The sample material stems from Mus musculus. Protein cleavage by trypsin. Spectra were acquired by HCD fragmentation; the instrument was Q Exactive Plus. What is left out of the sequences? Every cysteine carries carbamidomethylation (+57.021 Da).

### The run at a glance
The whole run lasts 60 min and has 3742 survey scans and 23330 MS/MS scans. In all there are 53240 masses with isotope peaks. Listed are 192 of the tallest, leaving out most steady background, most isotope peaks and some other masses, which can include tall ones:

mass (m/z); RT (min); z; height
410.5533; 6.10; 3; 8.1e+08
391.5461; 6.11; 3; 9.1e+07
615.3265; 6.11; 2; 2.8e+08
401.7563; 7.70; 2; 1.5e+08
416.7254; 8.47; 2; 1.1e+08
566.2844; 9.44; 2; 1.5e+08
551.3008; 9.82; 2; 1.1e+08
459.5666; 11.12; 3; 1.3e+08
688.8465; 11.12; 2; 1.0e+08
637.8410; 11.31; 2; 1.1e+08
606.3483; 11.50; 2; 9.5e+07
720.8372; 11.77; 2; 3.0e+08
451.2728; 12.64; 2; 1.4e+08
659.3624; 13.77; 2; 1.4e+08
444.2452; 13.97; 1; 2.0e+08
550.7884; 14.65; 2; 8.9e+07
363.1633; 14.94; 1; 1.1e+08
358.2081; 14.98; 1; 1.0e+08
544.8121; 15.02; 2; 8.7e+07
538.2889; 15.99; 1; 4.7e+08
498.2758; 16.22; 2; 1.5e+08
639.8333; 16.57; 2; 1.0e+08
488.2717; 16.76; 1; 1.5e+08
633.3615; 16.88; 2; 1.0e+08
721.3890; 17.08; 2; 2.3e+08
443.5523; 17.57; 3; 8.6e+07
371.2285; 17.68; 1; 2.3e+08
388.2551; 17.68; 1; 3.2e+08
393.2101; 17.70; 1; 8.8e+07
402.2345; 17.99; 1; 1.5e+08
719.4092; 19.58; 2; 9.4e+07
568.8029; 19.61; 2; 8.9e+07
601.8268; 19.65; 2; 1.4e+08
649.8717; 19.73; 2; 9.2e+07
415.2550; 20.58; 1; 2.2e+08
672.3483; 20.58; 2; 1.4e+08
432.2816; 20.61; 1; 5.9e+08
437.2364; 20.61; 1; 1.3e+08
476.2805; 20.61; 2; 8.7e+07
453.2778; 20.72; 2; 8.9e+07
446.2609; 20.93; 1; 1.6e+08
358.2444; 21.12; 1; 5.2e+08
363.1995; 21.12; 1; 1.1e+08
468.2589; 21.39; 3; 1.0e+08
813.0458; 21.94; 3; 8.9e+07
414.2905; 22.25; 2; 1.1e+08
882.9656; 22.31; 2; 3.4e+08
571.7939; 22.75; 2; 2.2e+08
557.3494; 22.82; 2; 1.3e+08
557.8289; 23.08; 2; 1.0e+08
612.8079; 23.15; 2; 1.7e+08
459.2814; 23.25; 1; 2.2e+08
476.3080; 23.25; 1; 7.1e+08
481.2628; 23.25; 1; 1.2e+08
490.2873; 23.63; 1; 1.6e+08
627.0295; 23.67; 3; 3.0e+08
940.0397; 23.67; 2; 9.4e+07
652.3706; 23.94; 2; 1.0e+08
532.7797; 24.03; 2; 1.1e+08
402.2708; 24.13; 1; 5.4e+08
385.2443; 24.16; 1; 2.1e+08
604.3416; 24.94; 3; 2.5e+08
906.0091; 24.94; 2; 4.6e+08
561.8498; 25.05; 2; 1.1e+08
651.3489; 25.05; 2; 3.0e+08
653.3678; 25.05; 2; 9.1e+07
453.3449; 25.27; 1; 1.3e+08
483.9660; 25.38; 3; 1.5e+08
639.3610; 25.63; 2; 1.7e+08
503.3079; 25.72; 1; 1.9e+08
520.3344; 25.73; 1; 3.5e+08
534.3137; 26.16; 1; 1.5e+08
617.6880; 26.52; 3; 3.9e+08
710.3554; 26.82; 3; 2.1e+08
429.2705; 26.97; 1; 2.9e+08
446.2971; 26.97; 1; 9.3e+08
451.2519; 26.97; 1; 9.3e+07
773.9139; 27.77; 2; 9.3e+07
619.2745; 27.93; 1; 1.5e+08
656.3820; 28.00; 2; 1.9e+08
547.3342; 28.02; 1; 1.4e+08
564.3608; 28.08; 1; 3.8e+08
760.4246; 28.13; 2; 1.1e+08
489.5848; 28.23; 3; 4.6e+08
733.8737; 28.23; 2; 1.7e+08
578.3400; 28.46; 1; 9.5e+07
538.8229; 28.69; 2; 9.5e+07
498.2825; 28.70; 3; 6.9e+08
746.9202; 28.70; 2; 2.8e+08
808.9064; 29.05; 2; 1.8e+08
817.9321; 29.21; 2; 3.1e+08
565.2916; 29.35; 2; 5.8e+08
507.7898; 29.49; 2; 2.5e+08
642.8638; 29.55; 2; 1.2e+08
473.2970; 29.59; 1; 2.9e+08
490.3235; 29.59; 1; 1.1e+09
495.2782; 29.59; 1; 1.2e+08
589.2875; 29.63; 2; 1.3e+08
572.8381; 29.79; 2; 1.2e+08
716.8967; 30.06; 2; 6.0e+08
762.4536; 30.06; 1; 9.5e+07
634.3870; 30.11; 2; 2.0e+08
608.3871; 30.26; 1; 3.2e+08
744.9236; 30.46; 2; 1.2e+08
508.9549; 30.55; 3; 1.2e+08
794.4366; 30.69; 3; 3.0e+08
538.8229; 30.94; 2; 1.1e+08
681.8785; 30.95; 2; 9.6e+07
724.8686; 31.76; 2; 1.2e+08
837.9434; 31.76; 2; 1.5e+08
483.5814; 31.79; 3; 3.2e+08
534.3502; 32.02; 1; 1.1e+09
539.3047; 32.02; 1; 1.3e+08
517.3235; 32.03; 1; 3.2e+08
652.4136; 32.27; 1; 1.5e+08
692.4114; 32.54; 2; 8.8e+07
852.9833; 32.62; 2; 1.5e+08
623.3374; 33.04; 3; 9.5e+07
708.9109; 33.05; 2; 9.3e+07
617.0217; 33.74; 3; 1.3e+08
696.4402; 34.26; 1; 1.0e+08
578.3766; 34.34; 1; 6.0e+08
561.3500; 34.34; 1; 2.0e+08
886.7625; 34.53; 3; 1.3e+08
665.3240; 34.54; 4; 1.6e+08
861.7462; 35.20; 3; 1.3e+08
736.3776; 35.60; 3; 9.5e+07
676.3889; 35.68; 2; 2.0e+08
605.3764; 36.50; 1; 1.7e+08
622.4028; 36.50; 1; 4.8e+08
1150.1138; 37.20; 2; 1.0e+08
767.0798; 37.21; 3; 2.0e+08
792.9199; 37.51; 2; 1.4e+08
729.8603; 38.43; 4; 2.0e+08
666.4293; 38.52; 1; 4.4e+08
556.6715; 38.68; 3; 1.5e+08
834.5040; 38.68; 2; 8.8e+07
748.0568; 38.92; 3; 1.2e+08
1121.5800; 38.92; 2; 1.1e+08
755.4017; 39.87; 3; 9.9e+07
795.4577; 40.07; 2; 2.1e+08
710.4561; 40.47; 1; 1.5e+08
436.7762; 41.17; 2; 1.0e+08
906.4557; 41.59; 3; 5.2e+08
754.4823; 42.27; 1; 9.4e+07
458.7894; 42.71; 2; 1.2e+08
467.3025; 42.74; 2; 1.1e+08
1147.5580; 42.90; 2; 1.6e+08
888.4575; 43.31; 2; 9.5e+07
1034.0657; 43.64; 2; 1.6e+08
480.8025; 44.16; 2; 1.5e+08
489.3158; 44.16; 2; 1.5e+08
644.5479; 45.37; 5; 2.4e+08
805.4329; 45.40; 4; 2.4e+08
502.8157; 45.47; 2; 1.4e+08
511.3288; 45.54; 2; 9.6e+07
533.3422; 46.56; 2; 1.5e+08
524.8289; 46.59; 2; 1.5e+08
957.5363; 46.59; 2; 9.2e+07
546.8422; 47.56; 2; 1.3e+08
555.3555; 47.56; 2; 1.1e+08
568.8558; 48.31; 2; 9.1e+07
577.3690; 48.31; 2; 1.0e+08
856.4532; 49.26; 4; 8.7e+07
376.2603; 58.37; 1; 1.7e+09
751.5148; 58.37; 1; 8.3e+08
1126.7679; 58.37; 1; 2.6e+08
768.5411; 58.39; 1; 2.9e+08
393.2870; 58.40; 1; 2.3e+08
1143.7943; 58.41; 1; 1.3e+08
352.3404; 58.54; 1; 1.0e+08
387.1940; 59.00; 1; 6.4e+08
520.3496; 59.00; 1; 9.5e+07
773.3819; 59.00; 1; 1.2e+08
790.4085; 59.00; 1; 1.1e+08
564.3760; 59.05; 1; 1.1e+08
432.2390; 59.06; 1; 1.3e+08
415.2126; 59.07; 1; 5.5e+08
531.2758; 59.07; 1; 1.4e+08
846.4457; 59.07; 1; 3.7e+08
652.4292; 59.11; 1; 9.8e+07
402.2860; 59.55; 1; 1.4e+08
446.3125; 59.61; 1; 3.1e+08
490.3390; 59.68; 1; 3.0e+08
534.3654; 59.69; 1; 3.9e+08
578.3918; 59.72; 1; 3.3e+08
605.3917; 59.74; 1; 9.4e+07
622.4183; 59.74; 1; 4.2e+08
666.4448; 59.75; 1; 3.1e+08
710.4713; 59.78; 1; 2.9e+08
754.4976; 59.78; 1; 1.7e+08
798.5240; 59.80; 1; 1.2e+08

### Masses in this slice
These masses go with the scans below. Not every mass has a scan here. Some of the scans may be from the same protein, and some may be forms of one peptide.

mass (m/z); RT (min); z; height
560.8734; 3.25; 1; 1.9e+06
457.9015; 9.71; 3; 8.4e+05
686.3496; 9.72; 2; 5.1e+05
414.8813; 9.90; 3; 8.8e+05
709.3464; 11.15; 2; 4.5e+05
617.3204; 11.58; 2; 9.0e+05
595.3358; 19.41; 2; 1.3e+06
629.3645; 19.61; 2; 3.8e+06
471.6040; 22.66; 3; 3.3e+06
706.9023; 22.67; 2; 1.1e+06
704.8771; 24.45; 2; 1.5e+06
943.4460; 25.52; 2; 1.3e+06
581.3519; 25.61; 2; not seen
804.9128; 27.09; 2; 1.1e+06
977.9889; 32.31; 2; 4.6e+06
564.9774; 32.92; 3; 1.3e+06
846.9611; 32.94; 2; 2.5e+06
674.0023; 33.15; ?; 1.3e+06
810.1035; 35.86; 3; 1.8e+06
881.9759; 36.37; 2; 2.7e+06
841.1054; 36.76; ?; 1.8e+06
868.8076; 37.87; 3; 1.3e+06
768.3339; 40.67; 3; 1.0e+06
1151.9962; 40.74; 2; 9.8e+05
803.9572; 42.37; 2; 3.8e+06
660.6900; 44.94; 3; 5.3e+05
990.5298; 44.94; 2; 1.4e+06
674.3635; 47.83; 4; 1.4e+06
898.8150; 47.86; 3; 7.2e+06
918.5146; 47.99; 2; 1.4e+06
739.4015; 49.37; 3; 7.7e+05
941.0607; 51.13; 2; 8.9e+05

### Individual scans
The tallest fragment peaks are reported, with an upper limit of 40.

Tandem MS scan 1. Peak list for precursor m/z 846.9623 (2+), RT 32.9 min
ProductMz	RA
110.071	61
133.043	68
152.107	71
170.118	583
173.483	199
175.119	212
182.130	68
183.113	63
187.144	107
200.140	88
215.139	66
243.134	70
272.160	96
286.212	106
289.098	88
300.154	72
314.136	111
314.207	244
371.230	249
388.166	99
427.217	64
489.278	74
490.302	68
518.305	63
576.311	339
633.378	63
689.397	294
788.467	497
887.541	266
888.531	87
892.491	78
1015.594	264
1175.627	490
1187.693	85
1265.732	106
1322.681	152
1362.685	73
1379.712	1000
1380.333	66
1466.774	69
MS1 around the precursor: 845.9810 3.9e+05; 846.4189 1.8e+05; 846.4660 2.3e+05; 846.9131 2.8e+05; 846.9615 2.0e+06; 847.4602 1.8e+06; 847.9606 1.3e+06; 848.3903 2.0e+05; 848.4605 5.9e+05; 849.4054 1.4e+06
What each peak is:
ion	m/z
y12	1379.712
y7	788.467
y10	1175.627
y5	576.311
y6	689.397
y8	887.541
y9	1015.594
b3	371.230
b2	314.207
y1	175.119
y11	1322.681
a2	286.212
int CQV	388.166
int K[+86.0368]G	272.160
int CQ	289.098
y4	489.278
y12-NH3	1362.685
a4	490.302
C(cam) immonium	133.043
b4	518.305
Proposed peptide: VK[+86.0368]GFCQVVISSNLR
Reliability: 90%

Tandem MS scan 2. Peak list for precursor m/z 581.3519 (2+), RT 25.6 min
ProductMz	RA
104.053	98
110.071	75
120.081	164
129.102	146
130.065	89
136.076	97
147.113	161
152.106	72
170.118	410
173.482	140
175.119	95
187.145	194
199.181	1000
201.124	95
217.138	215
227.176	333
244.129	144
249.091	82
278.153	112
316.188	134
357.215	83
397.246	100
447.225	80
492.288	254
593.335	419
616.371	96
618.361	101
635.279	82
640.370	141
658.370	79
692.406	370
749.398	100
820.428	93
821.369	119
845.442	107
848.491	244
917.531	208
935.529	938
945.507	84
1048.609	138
What each peak is:
ion	m/z
a2	199.181
y8	935.529
y4	593.335
y5	692.406
b2	227.176
y3	492.288
y7	848.491
y1	147.113
y1-H2O	129.102
int SGV	244.129
y9	1048.609
int TK[+86.0368]	316.188
y2	278.153
M immonium	104.053
int LS	201.124
int LSGV	357.215
Proposed peptide: ILSGVVTK[+86.0368]MK
Reliability: 90%

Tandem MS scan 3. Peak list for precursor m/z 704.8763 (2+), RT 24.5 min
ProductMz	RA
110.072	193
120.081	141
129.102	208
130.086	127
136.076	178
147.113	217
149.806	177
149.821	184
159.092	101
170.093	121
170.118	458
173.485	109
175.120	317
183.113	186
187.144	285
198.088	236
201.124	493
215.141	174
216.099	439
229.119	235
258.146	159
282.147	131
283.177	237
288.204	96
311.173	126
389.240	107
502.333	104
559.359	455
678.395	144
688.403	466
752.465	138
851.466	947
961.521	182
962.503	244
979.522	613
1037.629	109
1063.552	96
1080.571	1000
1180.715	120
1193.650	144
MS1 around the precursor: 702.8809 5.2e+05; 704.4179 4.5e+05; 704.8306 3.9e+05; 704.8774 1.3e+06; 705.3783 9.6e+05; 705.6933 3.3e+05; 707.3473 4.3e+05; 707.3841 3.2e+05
What each peak is:
ion	m/z
y8	1080.571
y6	851.466
y7	979.522
y5	688.403
y4	559.359
b3	216.099
y1	175.120
int TL-CO	187.144
y7-NH3	962.503
b3-H2O	198.088
y7-H2O	961.521
Y immonium	136.076
int TL	215.141
y9	1193.650
b4-H2O	311.173
y3	502.333
y2	288.204
y8-NH3	1063.552
Proposed peptide: GGTLTQYEGK[+86.0368]LR
Reliability: 90%

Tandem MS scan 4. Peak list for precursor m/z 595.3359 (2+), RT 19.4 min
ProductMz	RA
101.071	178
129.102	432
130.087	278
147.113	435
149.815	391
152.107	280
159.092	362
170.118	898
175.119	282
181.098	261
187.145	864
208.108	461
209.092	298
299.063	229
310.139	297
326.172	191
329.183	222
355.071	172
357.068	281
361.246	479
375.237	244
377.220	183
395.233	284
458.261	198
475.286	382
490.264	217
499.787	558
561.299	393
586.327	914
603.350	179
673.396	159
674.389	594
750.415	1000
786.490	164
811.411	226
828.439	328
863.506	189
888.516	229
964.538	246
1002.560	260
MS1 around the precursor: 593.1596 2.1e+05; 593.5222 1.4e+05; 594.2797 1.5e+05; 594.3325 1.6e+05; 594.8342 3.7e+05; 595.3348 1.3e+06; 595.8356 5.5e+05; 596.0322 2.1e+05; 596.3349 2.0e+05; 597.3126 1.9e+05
What each peak is:
ion	m/z
y5	750.415
parent-H2O++	586.327
y2	361.246
b2-H2O	208.108
y1	147.113
y1-H2O	129.102
y3	475.286
b2-NH3	209.092
b3-NH3	310.139
y1-NH3	130.087
y7	964.538
b7-H2O	811.411
int NK[+86.0368]	329.183
int TIFQ	490.264
y3-NH3	458.261
y6	863.506
y4	603.350
a1	101.071
Proposed peptide: QPTIFQNK[+86.0368]K
Reliability: 90%

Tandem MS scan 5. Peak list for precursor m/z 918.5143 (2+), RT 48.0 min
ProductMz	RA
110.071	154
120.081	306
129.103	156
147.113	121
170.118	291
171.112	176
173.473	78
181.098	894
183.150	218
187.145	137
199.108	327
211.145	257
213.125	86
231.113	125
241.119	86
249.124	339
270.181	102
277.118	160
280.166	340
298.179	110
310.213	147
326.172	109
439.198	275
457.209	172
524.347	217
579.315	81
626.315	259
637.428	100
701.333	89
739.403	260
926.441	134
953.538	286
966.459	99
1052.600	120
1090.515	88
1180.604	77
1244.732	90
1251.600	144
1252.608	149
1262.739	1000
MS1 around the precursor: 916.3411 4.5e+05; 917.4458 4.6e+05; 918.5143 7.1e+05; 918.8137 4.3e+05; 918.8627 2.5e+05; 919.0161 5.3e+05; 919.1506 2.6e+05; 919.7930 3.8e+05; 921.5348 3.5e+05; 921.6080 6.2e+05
What each peak is:
ion	m/z
y11	1262.739
int PTV-H2O	280.166
a2	249.124
F immonium	120.081
y8	953.538
y7	739.403
y6	626.315
int PLVK[+86.0368]	524.347
b4-H2O	457.209
b2	277.118
y1-H2O	129.103
int VPL	310.213
y1	147.113
y9	1052.600
int PTV	298.179
int PLVK[+86.0368]L	637.428
y11-H2O	1244.732
Proposed peptide: EFPTVPLVK[+86.0368]LGSSFTK
Reliability: 40%

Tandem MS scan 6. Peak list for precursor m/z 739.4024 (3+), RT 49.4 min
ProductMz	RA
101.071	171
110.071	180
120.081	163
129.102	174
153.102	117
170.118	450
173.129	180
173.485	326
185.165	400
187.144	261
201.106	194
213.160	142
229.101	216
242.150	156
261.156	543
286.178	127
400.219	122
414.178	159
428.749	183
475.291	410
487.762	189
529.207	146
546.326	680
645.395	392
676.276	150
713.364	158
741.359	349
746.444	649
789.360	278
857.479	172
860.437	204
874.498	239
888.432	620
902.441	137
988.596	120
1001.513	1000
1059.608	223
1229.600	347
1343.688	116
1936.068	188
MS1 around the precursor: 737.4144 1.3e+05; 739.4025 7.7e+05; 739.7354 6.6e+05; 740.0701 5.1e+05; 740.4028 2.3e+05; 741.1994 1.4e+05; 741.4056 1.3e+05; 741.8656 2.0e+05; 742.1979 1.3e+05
What each peak is:
ion	m/z
b8	1001.513
y4	546.326
y6	746.444
b7	888.432
y2	261.156
y3	475.291
a2	185.165
y5	645.395
b6	741.359
b10	1229.600
y7	874.498
int PM	229.101
a7	860.437
int PM-CO	201.106
y7-H2O++	428.749
H immonium	110.071
y1-H2O	129.102
y7-NH3	857.479
Q immonium	101.071
F immonium	120.081
int FEH	414.178
a6	713.364
int LQ	242.150
int DFEH	529.207
b2	213.160
int AK[+86.0368]	286.178
int AK[+86.0368]N	400.219
Proposed peptide: VLDFEHFLPMLQTVAK[+86.0368]NK
Reliability: 90%

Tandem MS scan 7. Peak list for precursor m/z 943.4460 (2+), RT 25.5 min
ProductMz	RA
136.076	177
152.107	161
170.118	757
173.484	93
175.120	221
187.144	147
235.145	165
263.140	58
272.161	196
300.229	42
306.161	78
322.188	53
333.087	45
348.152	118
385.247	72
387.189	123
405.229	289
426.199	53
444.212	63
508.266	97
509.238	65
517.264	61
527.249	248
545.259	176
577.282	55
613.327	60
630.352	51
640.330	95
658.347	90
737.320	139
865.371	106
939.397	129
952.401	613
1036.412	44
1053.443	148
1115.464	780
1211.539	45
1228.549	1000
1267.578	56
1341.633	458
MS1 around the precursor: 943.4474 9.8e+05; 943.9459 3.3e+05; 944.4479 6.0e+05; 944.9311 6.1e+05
What each peak is:
ion	m/z
y10	1228.549
y9	1115.464
y8	952.401
y11	1341.633
y3	405.229
b5-H2O	527.249
y1	175.120
int GK[+86.0368]	272.161
Y immonium	136.076
b5	545.259
int DGK[+86.0368]	387.189
y7	865.371
b6-H2O	640.330
b6	658.347
y2	306.161
int GK[+86.0368]I	385.247
int GDGK[+86.0368]	444.212
a5	517.264
y5	577.282
a6	630.352
int CGD	333.087
Proposed peptide: TGDGK[+86.0368]ILYSQCGDVMR
Reliability: 90%

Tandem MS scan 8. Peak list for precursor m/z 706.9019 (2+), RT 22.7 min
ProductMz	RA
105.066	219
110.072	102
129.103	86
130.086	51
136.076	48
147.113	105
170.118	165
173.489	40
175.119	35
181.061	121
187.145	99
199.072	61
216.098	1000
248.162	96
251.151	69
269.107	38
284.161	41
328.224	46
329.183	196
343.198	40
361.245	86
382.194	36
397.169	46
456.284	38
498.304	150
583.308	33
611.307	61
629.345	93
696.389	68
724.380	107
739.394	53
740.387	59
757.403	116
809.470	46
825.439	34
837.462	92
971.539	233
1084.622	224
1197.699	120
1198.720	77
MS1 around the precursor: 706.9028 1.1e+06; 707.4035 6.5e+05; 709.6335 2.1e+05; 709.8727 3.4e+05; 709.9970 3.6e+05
What each peak is:
ion	m/z
b2	216.098
y7	971.539
y8	1084.622
b3	329.183
y4	498.304
y9	1197.699
y6	757.403
y1	147.113
H immonium	110.072
y2	248.162
y5	629.345
y3	361.245
y1-H2O	129.103
int HL	251.151
b2-NH3	199.072
y6-NH3	740.387
y6-H2O	739.394
y1-NH3	130.086
int LK[+86.0368]	328.224
int QMH	397.169
int K[+86.0368]Q	343.198
int MH	269.107
int LK[+86.0368]Q	456.284
int MHL	382.194
Proposed peptide: SQILK[+86.0368]QMHLTK
Reliability: 90%

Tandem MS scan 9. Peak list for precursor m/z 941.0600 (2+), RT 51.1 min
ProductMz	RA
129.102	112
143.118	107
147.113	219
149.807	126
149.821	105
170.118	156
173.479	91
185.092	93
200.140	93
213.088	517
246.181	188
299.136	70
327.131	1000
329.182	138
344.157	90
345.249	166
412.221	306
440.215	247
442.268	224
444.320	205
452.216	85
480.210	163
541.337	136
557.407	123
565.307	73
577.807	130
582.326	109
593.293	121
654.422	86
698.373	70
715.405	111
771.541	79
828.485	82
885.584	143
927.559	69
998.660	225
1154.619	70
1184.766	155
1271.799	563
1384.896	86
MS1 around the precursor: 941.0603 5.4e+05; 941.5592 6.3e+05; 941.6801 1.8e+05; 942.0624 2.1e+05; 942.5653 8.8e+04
What each peak is:
ion	m/z
int PDN	327.131
y11	1271.799
int LPDN	440.215
y8	998.660
int LNK[+86.0368]	442.268
y1	147.113
y4	444.320
y2	246.181
y3	345.249
b5-NH3	480.210
y10	1184.766
y7	885.584
int VLNK[+86.0368]	541.337
y5	557.407
b6-NH3	593.293
y1-H2O	129.102
a2	143.118
y12	1384.896
y6	771.541
Proposed peptide: GLPDNISSVLNK[+86.0368]LVVVK
Reliability: 90%

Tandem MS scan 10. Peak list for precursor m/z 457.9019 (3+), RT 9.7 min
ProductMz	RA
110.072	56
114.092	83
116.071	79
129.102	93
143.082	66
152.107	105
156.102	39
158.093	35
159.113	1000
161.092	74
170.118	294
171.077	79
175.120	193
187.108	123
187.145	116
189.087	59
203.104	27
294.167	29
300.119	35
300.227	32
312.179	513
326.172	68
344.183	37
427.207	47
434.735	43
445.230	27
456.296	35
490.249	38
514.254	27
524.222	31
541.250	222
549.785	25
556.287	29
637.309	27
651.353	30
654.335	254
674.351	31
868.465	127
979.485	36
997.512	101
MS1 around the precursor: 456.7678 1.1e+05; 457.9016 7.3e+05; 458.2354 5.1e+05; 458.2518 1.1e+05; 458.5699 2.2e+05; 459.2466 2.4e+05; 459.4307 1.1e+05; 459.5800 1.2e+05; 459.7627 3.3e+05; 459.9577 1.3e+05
What each peak is:
ion	m/z
a2	159.113
y2	312.179
y5	654.335
y4	541.250
y1	175.120
y6	868.465
b2	187.108
y7	997.512
int ST-H2O	171.077
int ST-CO	161.092
int EK[+86.0368]-H2O	326.172
int ST	189.087
H immonium	110.072
y3	427.207
y6++	434.735
y7-H2O++	490.249
int EK[+86.0368]	344.183
y1-NH3	158.093
y4-NH3	524.222
y2-H2O	294.167
int TEK[+86.0368]	445.230
y5-NH3	637.309
y8++	549.785
Proposed peptide: SVSTEK[+86.0368]INDHR
Reliability: 90%

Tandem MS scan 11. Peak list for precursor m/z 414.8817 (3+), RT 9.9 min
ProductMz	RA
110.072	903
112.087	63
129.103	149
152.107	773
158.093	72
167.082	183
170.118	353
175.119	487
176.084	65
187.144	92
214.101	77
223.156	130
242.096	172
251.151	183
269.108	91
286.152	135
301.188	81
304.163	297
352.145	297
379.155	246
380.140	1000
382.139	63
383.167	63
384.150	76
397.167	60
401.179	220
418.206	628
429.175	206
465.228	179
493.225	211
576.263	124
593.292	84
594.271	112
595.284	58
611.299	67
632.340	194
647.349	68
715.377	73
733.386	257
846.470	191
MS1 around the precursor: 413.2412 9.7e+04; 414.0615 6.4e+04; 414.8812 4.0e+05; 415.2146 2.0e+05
What each peak is:
ion	m/z
b3-NH3	380.140
H immonium	110.072
y3	418.206
y1	175.119
y2	304.163
y5	733.386
b3-H2O	379.155
y3-NH3	401.179
b4-NH3	493.225
y4	632.340
y6	846.470
int HL	251.151
b2-H2O	242.096
y2-H2O	286.152
int HL-CO	223.156
b5-NH3	594.271
int MH	269.108
b5-H2O	593.292
y5-H2O	715.377
y1-NH3	158.093
b5	611.299
R-NH3 immonium	112.087
b3	397.167
Proposed peptide: QMHLTK[+86.0368]NER
Reliability: 90%

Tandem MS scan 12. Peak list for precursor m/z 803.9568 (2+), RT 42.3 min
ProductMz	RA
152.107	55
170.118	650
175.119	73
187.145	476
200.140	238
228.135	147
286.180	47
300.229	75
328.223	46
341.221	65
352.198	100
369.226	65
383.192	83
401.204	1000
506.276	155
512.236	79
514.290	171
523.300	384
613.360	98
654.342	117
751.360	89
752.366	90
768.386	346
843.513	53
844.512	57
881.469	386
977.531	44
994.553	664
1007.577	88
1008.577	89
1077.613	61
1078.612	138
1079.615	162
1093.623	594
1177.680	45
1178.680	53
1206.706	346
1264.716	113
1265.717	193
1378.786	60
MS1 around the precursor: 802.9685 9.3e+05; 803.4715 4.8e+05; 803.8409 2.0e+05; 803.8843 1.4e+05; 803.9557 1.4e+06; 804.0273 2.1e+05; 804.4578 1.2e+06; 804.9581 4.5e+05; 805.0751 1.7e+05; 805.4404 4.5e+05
What each peak is:
ion	m/z
b3	401.204
y9	994.553
y10	1093.623
y8	881.469
y5	523.300
y7	768.386
y11	1206.706
int LN-CO	200.140
b4	514.290
y5-NH3	506.276
int LN	228.135
y6	654.342
y3-NH3	352.198
b5	613.360
y7-NH3	751.360
b3-H2O	383.192
int K[+86.0368]L-CO	300.229
y1	175.119
int LLN	341.221
y3	369.226
int K[+86.0368]L	328.223
y9-NH3	977.531
Proposed peptide: DAK[+86.0368]LVLLNMPGPPR
Reliability: 90%

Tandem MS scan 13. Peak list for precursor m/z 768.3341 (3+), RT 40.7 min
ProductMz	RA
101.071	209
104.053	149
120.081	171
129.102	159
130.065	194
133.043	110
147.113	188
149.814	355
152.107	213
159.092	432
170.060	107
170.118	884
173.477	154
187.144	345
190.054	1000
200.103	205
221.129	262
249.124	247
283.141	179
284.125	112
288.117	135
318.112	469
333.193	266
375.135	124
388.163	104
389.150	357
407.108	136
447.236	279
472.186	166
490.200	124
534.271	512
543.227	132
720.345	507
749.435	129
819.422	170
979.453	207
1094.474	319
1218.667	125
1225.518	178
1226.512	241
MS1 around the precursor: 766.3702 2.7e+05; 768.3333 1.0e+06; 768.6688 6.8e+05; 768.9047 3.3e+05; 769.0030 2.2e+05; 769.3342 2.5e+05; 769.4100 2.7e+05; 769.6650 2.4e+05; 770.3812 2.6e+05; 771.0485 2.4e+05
What each peak is:
ion	m/z
y4	534.271
y5	720.345
W immonium	159.092
y8	1094.474
y3	447.236
y2	333.193
y9 13C	1226.512
y7	979.453
y1	147.113
y9	1225.518
y6	819.422
y1-H2O	129.102
M immonium	104.053
int MDC	407.108
int TAD	288.117
int DCV	375.135
C(cam) immonium	133.043
int WSN	388.163
Proposed peptide: TMQ[+0.9840]ATADSTK[+42.0106]MDCVWSNWK
Reliability: 80%
Lower-ranked matches: TMQATADSTK[+42.0106]MDCVWSNWK via the M+1 peak - 10%

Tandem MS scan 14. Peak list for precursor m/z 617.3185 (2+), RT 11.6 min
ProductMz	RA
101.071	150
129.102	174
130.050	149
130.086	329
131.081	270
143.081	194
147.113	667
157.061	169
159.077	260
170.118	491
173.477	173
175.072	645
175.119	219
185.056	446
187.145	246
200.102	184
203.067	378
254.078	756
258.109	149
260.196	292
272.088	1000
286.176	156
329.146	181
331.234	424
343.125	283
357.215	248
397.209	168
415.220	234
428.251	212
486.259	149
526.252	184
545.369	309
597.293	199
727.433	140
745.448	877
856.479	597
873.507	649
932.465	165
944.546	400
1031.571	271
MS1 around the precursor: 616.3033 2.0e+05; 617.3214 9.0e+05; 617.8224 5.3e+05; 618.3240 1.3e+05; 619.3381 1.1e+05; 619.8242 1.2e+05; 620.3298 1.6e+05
What each peak is:
ion	m/z
b3-H2O	272.088
y6	745.448
y1	147.113
y7	873.507
a2	175.072
y7-NH3	856.479
b2-H2O	185.056
y3	331.234
y8	944.546
b2	203.067
y1-NH3	130.086
y4	545.369
y2	260.196
b4-H2O	343.125
y9	1031.571
int SA-CO	131.081
int SA	159.077
int AK[+86.0368]A	357.215
int EAK[+86.0368]	415.220
y7-H2O++	428.251
int AQ	200.102
int AQE	329.146
y1-H2O	129.102
int EAK[+86.0368]-H2O	397.209
int AK[+86.0368]	286.176
Q immonium	101.071
int EAK[+86.0368]A	486.259
int QE	258.109
y6-H2O	727.433
Proposed peptide: DSSAQEAK[+86.0368]AIK
Reliability: 90%

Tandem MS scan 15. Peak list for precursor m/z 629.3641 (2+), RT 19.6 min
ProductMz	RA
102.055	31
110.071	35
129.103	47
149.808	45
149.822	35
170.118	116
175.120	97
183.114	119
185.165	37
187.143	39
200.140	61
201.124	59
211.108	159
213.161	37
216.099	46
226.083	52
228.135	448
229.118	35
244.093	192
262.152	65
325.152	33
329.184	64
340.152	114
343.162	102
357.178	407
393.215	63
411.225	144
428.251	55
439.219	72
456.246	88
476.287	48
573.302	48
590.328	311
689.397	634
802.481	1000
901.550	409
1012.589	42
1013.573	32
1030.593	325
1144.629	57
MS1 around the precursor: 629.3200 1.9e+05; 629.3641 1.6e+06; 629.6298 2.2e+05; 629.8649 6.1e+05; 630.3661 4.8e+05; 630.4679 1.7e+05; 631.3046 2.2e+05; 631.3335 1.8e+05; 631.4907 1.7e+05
What each peak is:
ion	m/z
y6	802.481
y5	689.397
b2	228.135
y7	901.550
b3	357.178
y8	1030.593
y4	590.328
int NE	244.093
b2-NH3	211.108
b3-NH3	340.152
int NEV	343.162
y1	175.120
b4	456.246
b4-NH3	439.219
y2	262.152
a3	329.184
a2	200.140
int EV-CO	201.124
y9	1144.629
a4	428.251
int NE-H2O	226.083
y3	476.287
y4-NH3	573.302
int NE-CO	216.099
y8-H2O	1012.589
int VI-CO	185.165
int VI	213.161
int EV	229.118
int NEV-H2O	325.152
y8-NH3	1013.573
E immonium	102.055
Proposed peptide: LNEVIVNK[+86.0368]SR
Reliability: 90%

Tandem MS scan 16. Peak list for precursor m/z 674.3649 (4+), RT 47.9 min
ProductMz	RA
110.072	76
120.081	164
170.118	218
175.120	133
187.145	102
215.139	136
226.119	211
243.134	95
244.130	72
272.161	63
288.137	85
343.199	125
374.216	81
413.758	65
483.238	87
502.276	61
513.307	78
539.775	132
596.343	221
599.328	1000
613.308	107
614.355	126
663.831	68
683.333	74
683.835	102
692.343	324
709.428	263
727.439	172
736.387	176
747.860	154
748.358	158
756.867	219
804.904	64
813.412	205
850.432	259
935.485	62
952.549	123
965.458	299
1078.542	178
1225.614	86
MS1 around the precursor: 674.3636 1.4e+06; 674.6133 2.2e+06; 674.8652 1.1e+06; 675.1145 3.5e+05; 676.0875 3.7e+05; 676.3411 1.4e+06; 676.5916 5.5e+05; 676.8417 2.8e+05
What each peak is:
ion	m/z
y5	599.328
y12++	692.343
y8	965.458
b7-H2O	709.428
y7	850.432
b6-H2O	596.343
y13++	756.867
int PQ	226.119
y14++	813.412
y9	1078.542
y6	736.387
b7	727.439
F immonium	120.081
y13-NH3++	748.358
y13-H2O++	747.860
int LT	215.139
y1	175.120
y9++	539.775
b6	614.355
b3	343.199
b10-H2O	952.549
y10++	613.308
int LT-CO	187.145
y12-NH3++	683.835
int LE	243.134
y8++	483.238
y10	1225.614
y3	374.216
b5	513.307
H immonium	110.072
y12-H2O++	683.333
int VGS	244.130
y11++	663.831
b8++	413.758
int GK[+86.0368]	272.161
y4	502.276
Proposed peptide: AGK[+86.0368]GLTIVGSVLEGTFLDNHPQAQR
Reliability: 85%

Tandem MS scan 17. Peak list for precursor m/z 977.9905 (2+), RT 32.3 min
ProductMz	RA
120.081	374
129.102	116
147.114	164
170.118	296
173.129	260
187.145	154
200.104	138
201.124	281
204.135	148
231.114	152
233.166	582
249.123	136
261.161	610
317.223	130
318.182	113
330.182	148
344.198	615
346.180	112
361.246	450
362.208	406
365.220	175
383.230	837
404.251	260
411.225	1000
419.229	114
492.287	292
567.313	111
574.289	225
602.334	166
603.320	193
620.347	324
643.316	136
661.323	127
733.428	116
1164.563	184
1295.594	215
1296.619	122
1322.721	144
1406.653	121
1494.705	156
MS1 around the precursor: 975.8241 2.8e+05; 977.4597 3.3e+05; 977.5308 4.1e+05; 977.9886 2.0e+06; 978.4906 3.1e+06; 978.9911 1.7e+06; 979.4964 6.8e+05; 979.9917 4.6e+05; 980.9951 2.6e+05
What each peak is:
ion	m/z
b3-H2O	344.198
b2	261.161
a2	233.166
y2	361.246
b3	362.208
F immonium	120.081
y4	620.347
y3	492.287
int TV	201.124
int TV-CO	173.129
y10	1295.594
y4-NH3	603.320
y9	1164.563
y4-H2O	602.334
y1	147.114
y12	1494.705
int FT-H2O	231.114
int AQ	200.104
int FT	249.123
y1-H2O	129.102
y5	733.428
int FTVA	419.229
int MK[+86.0368]	346.180
Proposed peptide: IFTVAQMDDNSIQMK[+86.0368]K
Reliability: 90%

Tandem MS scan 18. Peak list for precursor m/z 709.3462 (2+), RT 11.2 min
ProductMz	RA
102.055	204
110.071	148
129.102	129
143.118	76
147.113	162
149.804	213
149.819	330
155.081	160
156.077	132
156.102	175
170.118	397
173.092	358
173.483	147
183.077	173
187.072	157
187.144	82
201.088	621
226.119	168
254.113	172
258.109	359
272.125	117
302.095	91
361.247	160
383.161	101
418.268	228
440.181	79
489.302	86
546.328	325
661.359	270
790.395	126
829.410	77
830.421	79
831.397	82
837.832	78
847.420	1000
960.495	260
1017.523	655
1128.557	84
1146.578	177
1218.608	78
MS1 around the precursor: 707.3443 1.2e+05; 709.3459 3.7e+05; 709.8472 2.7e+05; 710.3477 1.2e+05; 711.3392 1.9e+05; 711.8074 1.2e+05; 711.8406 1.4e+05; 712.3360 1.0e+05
What each peak is:
ion	m/z
y8	847.420
y10	1017.523
b2	201.088
int AEG	258.109
a2	173.092
y5	546.328
y6	661.359
y9	960.495
y3	418.268
a1	102.055
y11	1146.578
b2-H2O	183.077
b3-H2O	254.113
y1	147.113
y2	361.247
int EG	187.072
y1-H2O	129.102
y7	790.395
b3	272.125
b4-H2O	383.161
y4	489.302
y11-H2O	1128.557
b5-H2O	440.181
y8-H2O	829.410
Proposed peptide: EAAEGLGEDGAGK[+86.0368]K
Reliability: 90%

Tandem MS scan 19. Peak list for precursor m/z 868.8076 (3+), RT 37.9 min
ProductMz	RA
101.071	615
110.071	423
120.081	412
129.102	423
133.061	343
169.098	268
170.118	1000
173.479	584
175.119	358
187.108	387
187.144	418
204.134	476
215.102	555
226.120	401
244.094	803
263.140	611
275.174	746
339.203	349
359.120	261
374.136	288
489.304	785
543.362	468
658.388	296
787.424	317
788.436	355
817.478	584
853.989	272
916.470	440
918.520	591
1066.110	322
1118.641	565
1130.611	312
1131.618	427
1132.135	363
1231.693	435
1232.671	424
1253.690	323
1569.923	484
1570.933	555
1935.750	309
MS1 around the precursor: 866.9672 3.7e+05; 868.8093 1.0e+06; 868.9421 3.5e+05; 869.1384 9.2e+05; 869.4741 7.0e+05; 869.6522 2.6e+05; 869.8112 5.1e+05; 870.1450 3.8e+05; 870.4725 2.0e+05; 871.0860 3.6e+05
What each peak is:
ion	m/z
y4	489.304
y3	275.174
Q immonium	101.071
y8	918.520
y7	817.478
y10	1118.641
y14 13C	1570.933
b2	215.102
y14	1569.923
y2	204.134
y20++	1131.618
H immonium	110.071
y1-H2O	129.102
a2	187.108
int PQL	339.203
y15++	853.989
int DQD	359.120
Proposed peptide: VDQDQNVVHPQLLSLTSQLK[+86.0368]AGK
Reliability: 40%

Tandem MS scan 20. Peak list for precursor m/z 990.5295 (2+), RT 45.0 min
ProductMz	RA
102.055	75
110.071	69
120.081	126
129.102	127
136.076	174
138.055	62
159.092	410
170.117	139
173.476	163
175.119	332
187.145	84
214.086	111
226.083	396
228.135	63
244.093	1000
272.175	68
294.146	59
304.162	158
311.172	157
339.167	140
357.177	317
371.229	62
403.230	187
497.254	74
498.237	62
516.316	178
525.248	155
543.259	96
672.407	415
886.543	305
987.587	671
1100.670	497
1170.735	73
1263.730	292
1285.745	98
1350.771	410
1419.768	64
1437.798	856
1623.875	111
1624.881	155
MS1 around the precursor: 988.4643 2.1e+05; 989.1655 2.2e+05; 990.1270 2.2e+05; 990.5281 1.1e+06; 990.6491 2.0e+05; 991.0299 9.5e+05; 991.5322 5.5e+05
What each peak is:
ion	m/z
b2	244.093
y12	1437.798
y8	987.587
y9	1100.670
y6	672.407
W immonium	159.092
y11	1350.771
b2-H2O	226.083
y1	175.119
b3	357.177
y7	886.543
y10	1263.730
y3	403.230
y4	516.316
Y immonium	136.076
y2	304.162
y13 13C	1624.881
b4-H2O	525.248
b3-H2O	339.167
y13	1623.875
b4	543.259
a1	102.055
int NL	228.135
int K[+86.0368]GV	371.229
Proposed peptide: ENLWSSYLTK[+86.0368]GVIVER
Reliability: 90%

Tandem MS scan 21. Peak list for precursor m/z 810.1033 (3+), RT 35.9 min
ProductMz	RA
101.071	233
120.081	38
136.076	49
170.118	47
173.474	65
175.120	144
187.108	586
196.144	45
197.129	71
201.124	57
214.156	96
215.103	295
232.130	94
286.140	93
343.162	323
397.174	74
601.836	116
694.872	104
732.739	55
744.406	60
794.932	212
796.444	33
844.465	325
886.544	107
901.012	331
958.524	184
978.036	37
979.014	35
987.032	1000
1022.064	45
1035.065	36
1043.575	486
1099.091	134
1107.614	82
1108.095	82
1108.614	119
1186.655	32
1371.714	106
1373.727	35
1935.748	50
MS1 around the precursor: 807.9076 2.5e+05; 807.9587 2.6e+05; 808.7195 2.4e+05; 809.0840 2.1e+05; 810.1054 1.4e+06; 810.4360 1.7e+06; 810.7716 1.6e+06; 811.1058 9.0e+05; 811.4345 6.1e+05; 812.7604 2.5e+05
What each peak is:
ion	m/z
y17++	987.032
a2	187.108
y18++	1043.575
y15++	901.012
y14++	844.465
b3	343.162
b2	215.103
Q immonium	101.071
y13++	794.932
y16++	958.524
y1	175.120
y19-NH3++	1099.091
y9++	601.836
y7	886.544
y11-NH3	1371.714
y11++	694.872
int IGD	286.140
y19++	1107.614
y12++	744.406
int VT	201.124
y17-H2O++	978.036
y18-NH3++	1035.065
Proposed peptide: DVQIGDIVTVGECRPLSK[+86.0368]TVR
Reliability: 85%

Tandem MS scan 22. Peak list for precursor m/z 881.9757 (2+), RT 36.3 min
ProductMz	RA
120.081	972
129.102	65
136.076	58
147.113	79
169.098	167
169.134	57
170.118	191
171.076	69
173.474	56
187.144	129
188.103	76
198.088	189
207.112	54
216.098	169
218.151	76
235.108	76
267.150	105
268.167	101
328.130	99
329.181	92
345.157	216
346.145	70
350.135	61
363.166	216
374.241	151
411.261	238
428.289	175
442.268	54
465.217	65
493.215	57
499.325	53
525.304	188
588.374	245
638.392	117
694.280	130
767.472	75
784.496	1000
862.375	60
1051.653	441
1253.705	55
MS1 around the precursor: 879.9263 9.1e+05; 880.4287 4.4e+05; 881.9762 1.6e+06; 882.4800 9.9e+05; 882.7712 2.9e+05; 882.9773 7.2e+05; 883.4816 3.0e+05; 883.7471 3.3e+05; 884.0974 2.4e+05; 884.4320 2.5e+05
What each peak is:
ion	m/z
y6	784.496
F immonium	120.081
y9	1051.653
y4	588.374
int PVK[+86.0368]	411.261
b3	363.166
b3-H2O	345.157
b2-H2O	198.088
int PVK[+86.0368]N	525.304
b2	216.098
int PA	169.098
y3	374.241
b6-H2O	694.280
int PVK[+86.0368]NL	638.392
int PAV	268.167
int K[+86.0368]N	329.181
y1	147.113
a2	188.103
int SF	235.108
y6-NH3	767.472
b3-NH3	346.145
y1-H2O	129.102
int FSD	350.135
b8-H2O	862.375
y11	1253.705
int SF-CO	207.112
int K[+86.0368]NL	442.268
Proposed peptide: QSFFSDPAVPVK[+86.0368]NLK
Reliability: 90%

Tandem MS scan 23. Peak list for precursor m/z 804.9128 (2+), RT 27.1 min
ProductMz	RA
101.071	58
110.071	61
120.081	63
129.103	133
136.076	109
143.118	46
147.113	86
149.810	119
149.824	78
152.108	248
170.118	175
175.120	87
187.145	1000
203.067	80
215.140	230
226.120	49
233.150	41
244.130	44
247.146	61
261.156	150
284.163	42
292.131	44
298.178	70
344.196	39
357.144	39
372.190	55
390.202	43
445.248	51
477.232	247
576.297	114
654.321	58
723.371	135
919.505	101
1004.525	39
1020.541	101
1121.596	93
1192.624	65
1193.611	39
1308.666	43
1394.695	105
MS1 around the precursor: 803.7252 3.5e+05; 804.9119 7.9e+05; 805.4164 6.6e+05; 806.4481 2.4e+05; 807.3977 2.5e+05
What each peak is:
ion	m/z
y2	215.140
b10	1394.695
b2	298.178
F immonium	120.081
b3	445.248
y3-H2O	284.163
b8	1193.611
Proposed peptide: K[+72.0211]PFTFKWWNSVP
Reliability: 25%
Lower-ranked matches: GVQFSGKDTIVSQDK - 25%; KPFTFK[+72.0211]WWNSVP - 10%

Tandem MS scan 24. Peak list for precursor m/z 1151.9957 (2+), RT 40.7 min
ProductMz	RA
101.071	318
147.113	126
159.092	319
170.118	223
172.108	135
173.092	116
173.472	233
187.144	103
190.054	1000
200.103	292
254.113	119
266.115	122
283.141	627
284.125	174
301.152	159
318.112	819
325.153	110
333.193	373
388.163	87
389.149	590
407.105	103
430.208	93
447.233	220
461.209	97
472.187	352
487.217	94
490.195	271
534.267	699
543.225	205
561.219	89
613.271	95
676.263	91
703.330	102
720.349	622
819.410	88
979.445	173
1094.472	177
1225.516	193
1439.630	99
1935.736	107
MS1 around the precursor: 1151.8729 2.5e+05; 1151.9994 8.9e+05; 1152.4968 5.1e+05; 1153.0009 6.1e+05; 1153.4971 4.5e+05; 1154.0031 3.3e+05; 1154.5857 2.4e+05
What each peak is:
ion	m/z
y4	534.267
y5	720.349
y2	333.193
W immonium	159.092
y3	447.233
y9	1225.516
y8	1094.472
y7	979.445
y1	147.113
int MDC	407.105
y5-NH3	703.330
y3-NH3	430.208
y6	819.410
int WSN	388.163
Proposed peptide: TMQ[+0.9840]ATADSTK[+42.0106]MDCVWSNWK
Reliability: 85%

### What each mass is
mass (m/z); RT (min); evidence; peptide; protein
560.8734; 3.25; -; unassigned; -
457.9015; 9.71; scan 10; SVSTEK[+86.0368]INDHR; Gabbr1
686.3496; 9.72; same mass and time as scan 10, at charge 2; SVSTEK[+86.0368]INDHR; Gabbr1
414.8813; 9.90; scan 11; QMHLTK[+86.0368]NER; Slc12a5
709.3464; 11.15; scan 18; EAAEGLGEDGAGK[+86.0368]K; Cracdl
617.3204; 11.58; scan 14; DSSAQEAK[+86.0368]AIK; Cracdl
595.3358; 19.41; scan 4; QPTIFQNK[+86.0368]K; Rps11
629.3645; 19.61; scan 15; LNEVIVNK[+86.0368]SR; Slc12a5
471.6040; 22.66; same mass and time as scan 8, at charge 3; SQILK[+86.0368]QMHLTK; Slc12a5
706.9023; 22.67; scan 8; SQILK[+86.0368]QMHLTK; Slc12a5
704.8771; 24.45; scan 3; GGTLTQYEGK[+86.0368]LR; Ugp2
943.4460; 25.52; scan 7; TGDGK[+86.0368]ILYSQCGDVMR; Myl6
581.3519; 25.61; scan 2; ILSGVVTK[+86.0368]MK; Rps11
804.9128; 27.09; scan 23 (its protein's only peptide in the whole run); K[+72.0211]PFTFKWWNSVP (only a guess); Padi1, if the peptide is right (rests on one peptide)
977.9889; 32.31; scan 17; IFTVAQMDDNSIQMK[+86.0368]K; Slc12a5 (or a close relative)
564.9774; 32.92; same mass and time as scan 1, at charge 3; VK[+86.0368]GFCQVVISSNLR; Slc12a5
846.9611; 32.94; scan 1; VK[+86.0368]GFCQVVISSNLR; Slc12a5
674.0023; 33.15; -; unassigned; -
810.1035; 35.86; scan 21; DVQIGDIVTVGECRPLSK[+86.0368]TVR; Rps11
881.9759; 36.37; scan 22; QSFFSDPAVPVK[+86.0368]NLK; Gabbr1
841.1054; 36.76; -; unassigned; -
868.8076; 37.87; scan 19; VDQDQNVVHPQLLSLTSQLK[+86.0368]AGK (only a guess); Slc12a5, if the peptide is right
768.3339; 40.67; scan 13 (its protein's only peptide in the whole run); TMQ[+0.9840]ATADSTK[+42.0106]MDCVWSNWK (uncertain); Rtn1 (rests on one peptide)
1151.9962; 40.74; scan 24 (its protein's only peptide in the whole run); TMQ[+0.9840]ATADSTK[+42.0106]MDCVWSNWK; Rtn1 (rests on one peptide)
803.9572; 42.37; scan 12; DAK[+86.0368]LVLLNMPGPPR; Slc12a5
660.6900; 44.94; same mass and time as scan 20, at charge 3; ENLWSSYLTK[+86.0368]GVIVER; Slc12a5
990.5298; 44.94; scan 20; ENLWSSYLTK[+86.0368]GVIVER; Slc12a5
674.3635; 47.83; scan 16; AGK[+86.0368]GLTIVGSVLEGTFLDNHPQAQR; Slc12a5
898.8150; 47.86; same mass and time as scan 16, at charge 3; AGK[+86.0368]GLTIVGSVLEGTFLDNHPQAQR; Slc12a5
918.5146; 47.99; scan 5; EFPTVPLVK[+86.0368]LGSSFTK (only a guess); Ugp2, if the peptide is right
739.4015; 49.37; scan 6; VLDFEHFLPMLQTVAK[+86.0368]NK; Myl6
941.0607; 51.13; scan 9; GLPDNISSVLNK[+86.0368]LVVVK; Ugp2

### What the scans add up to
- Scans 1, 8, 11, 12, 15, 16, 17 and 20: 8 peptides of Solute carrier family 12 member 5 (Slc12a5, Q91V14). These scans cover residues 379-394, 723-747, 761-774, 881-896, 936-949 and 1078-1101 of its 1138 residues. 1 of the peptides could also come from a close relative. Scan 19 may belong here too.
- Scans 2, 4 and 21: 3 peptides of Small ribosomal subunit protein uS17 (Rps11, P62281). These scans cover residues 13-21, 72-81 and 119-139 of its 158 residues.
- Scans 3 and 9: 2 peptides of UTP--glucose-1-phosphate uridylyltransferase (Ugp2, Q91ZJ5). These scans cover residues 96-112 and 292-303 of its 508 residues. Scan 5 may belong here too.
- Scans 6 and 7: 2 peptides of Myosin light polypeptide 6 (Myl6, Q60605). These scans cover residues 22-37 and 64-81 of its 151 residues.
- Scans 10 and 22: 2 peptides of Gamma-aminobutyric acid type B receptor subunit 1 (Gabbr1, Q9WV18). These scans cover residues 340-354 and 792-802 of its 960 residues.
- Scans 14 and 18: 2 peptides of Capping protein inhibiting regulator of actin like (Cracdl, E9Q3M9). These scans cover residues 13-26 and 905-915 of its 1175 residues.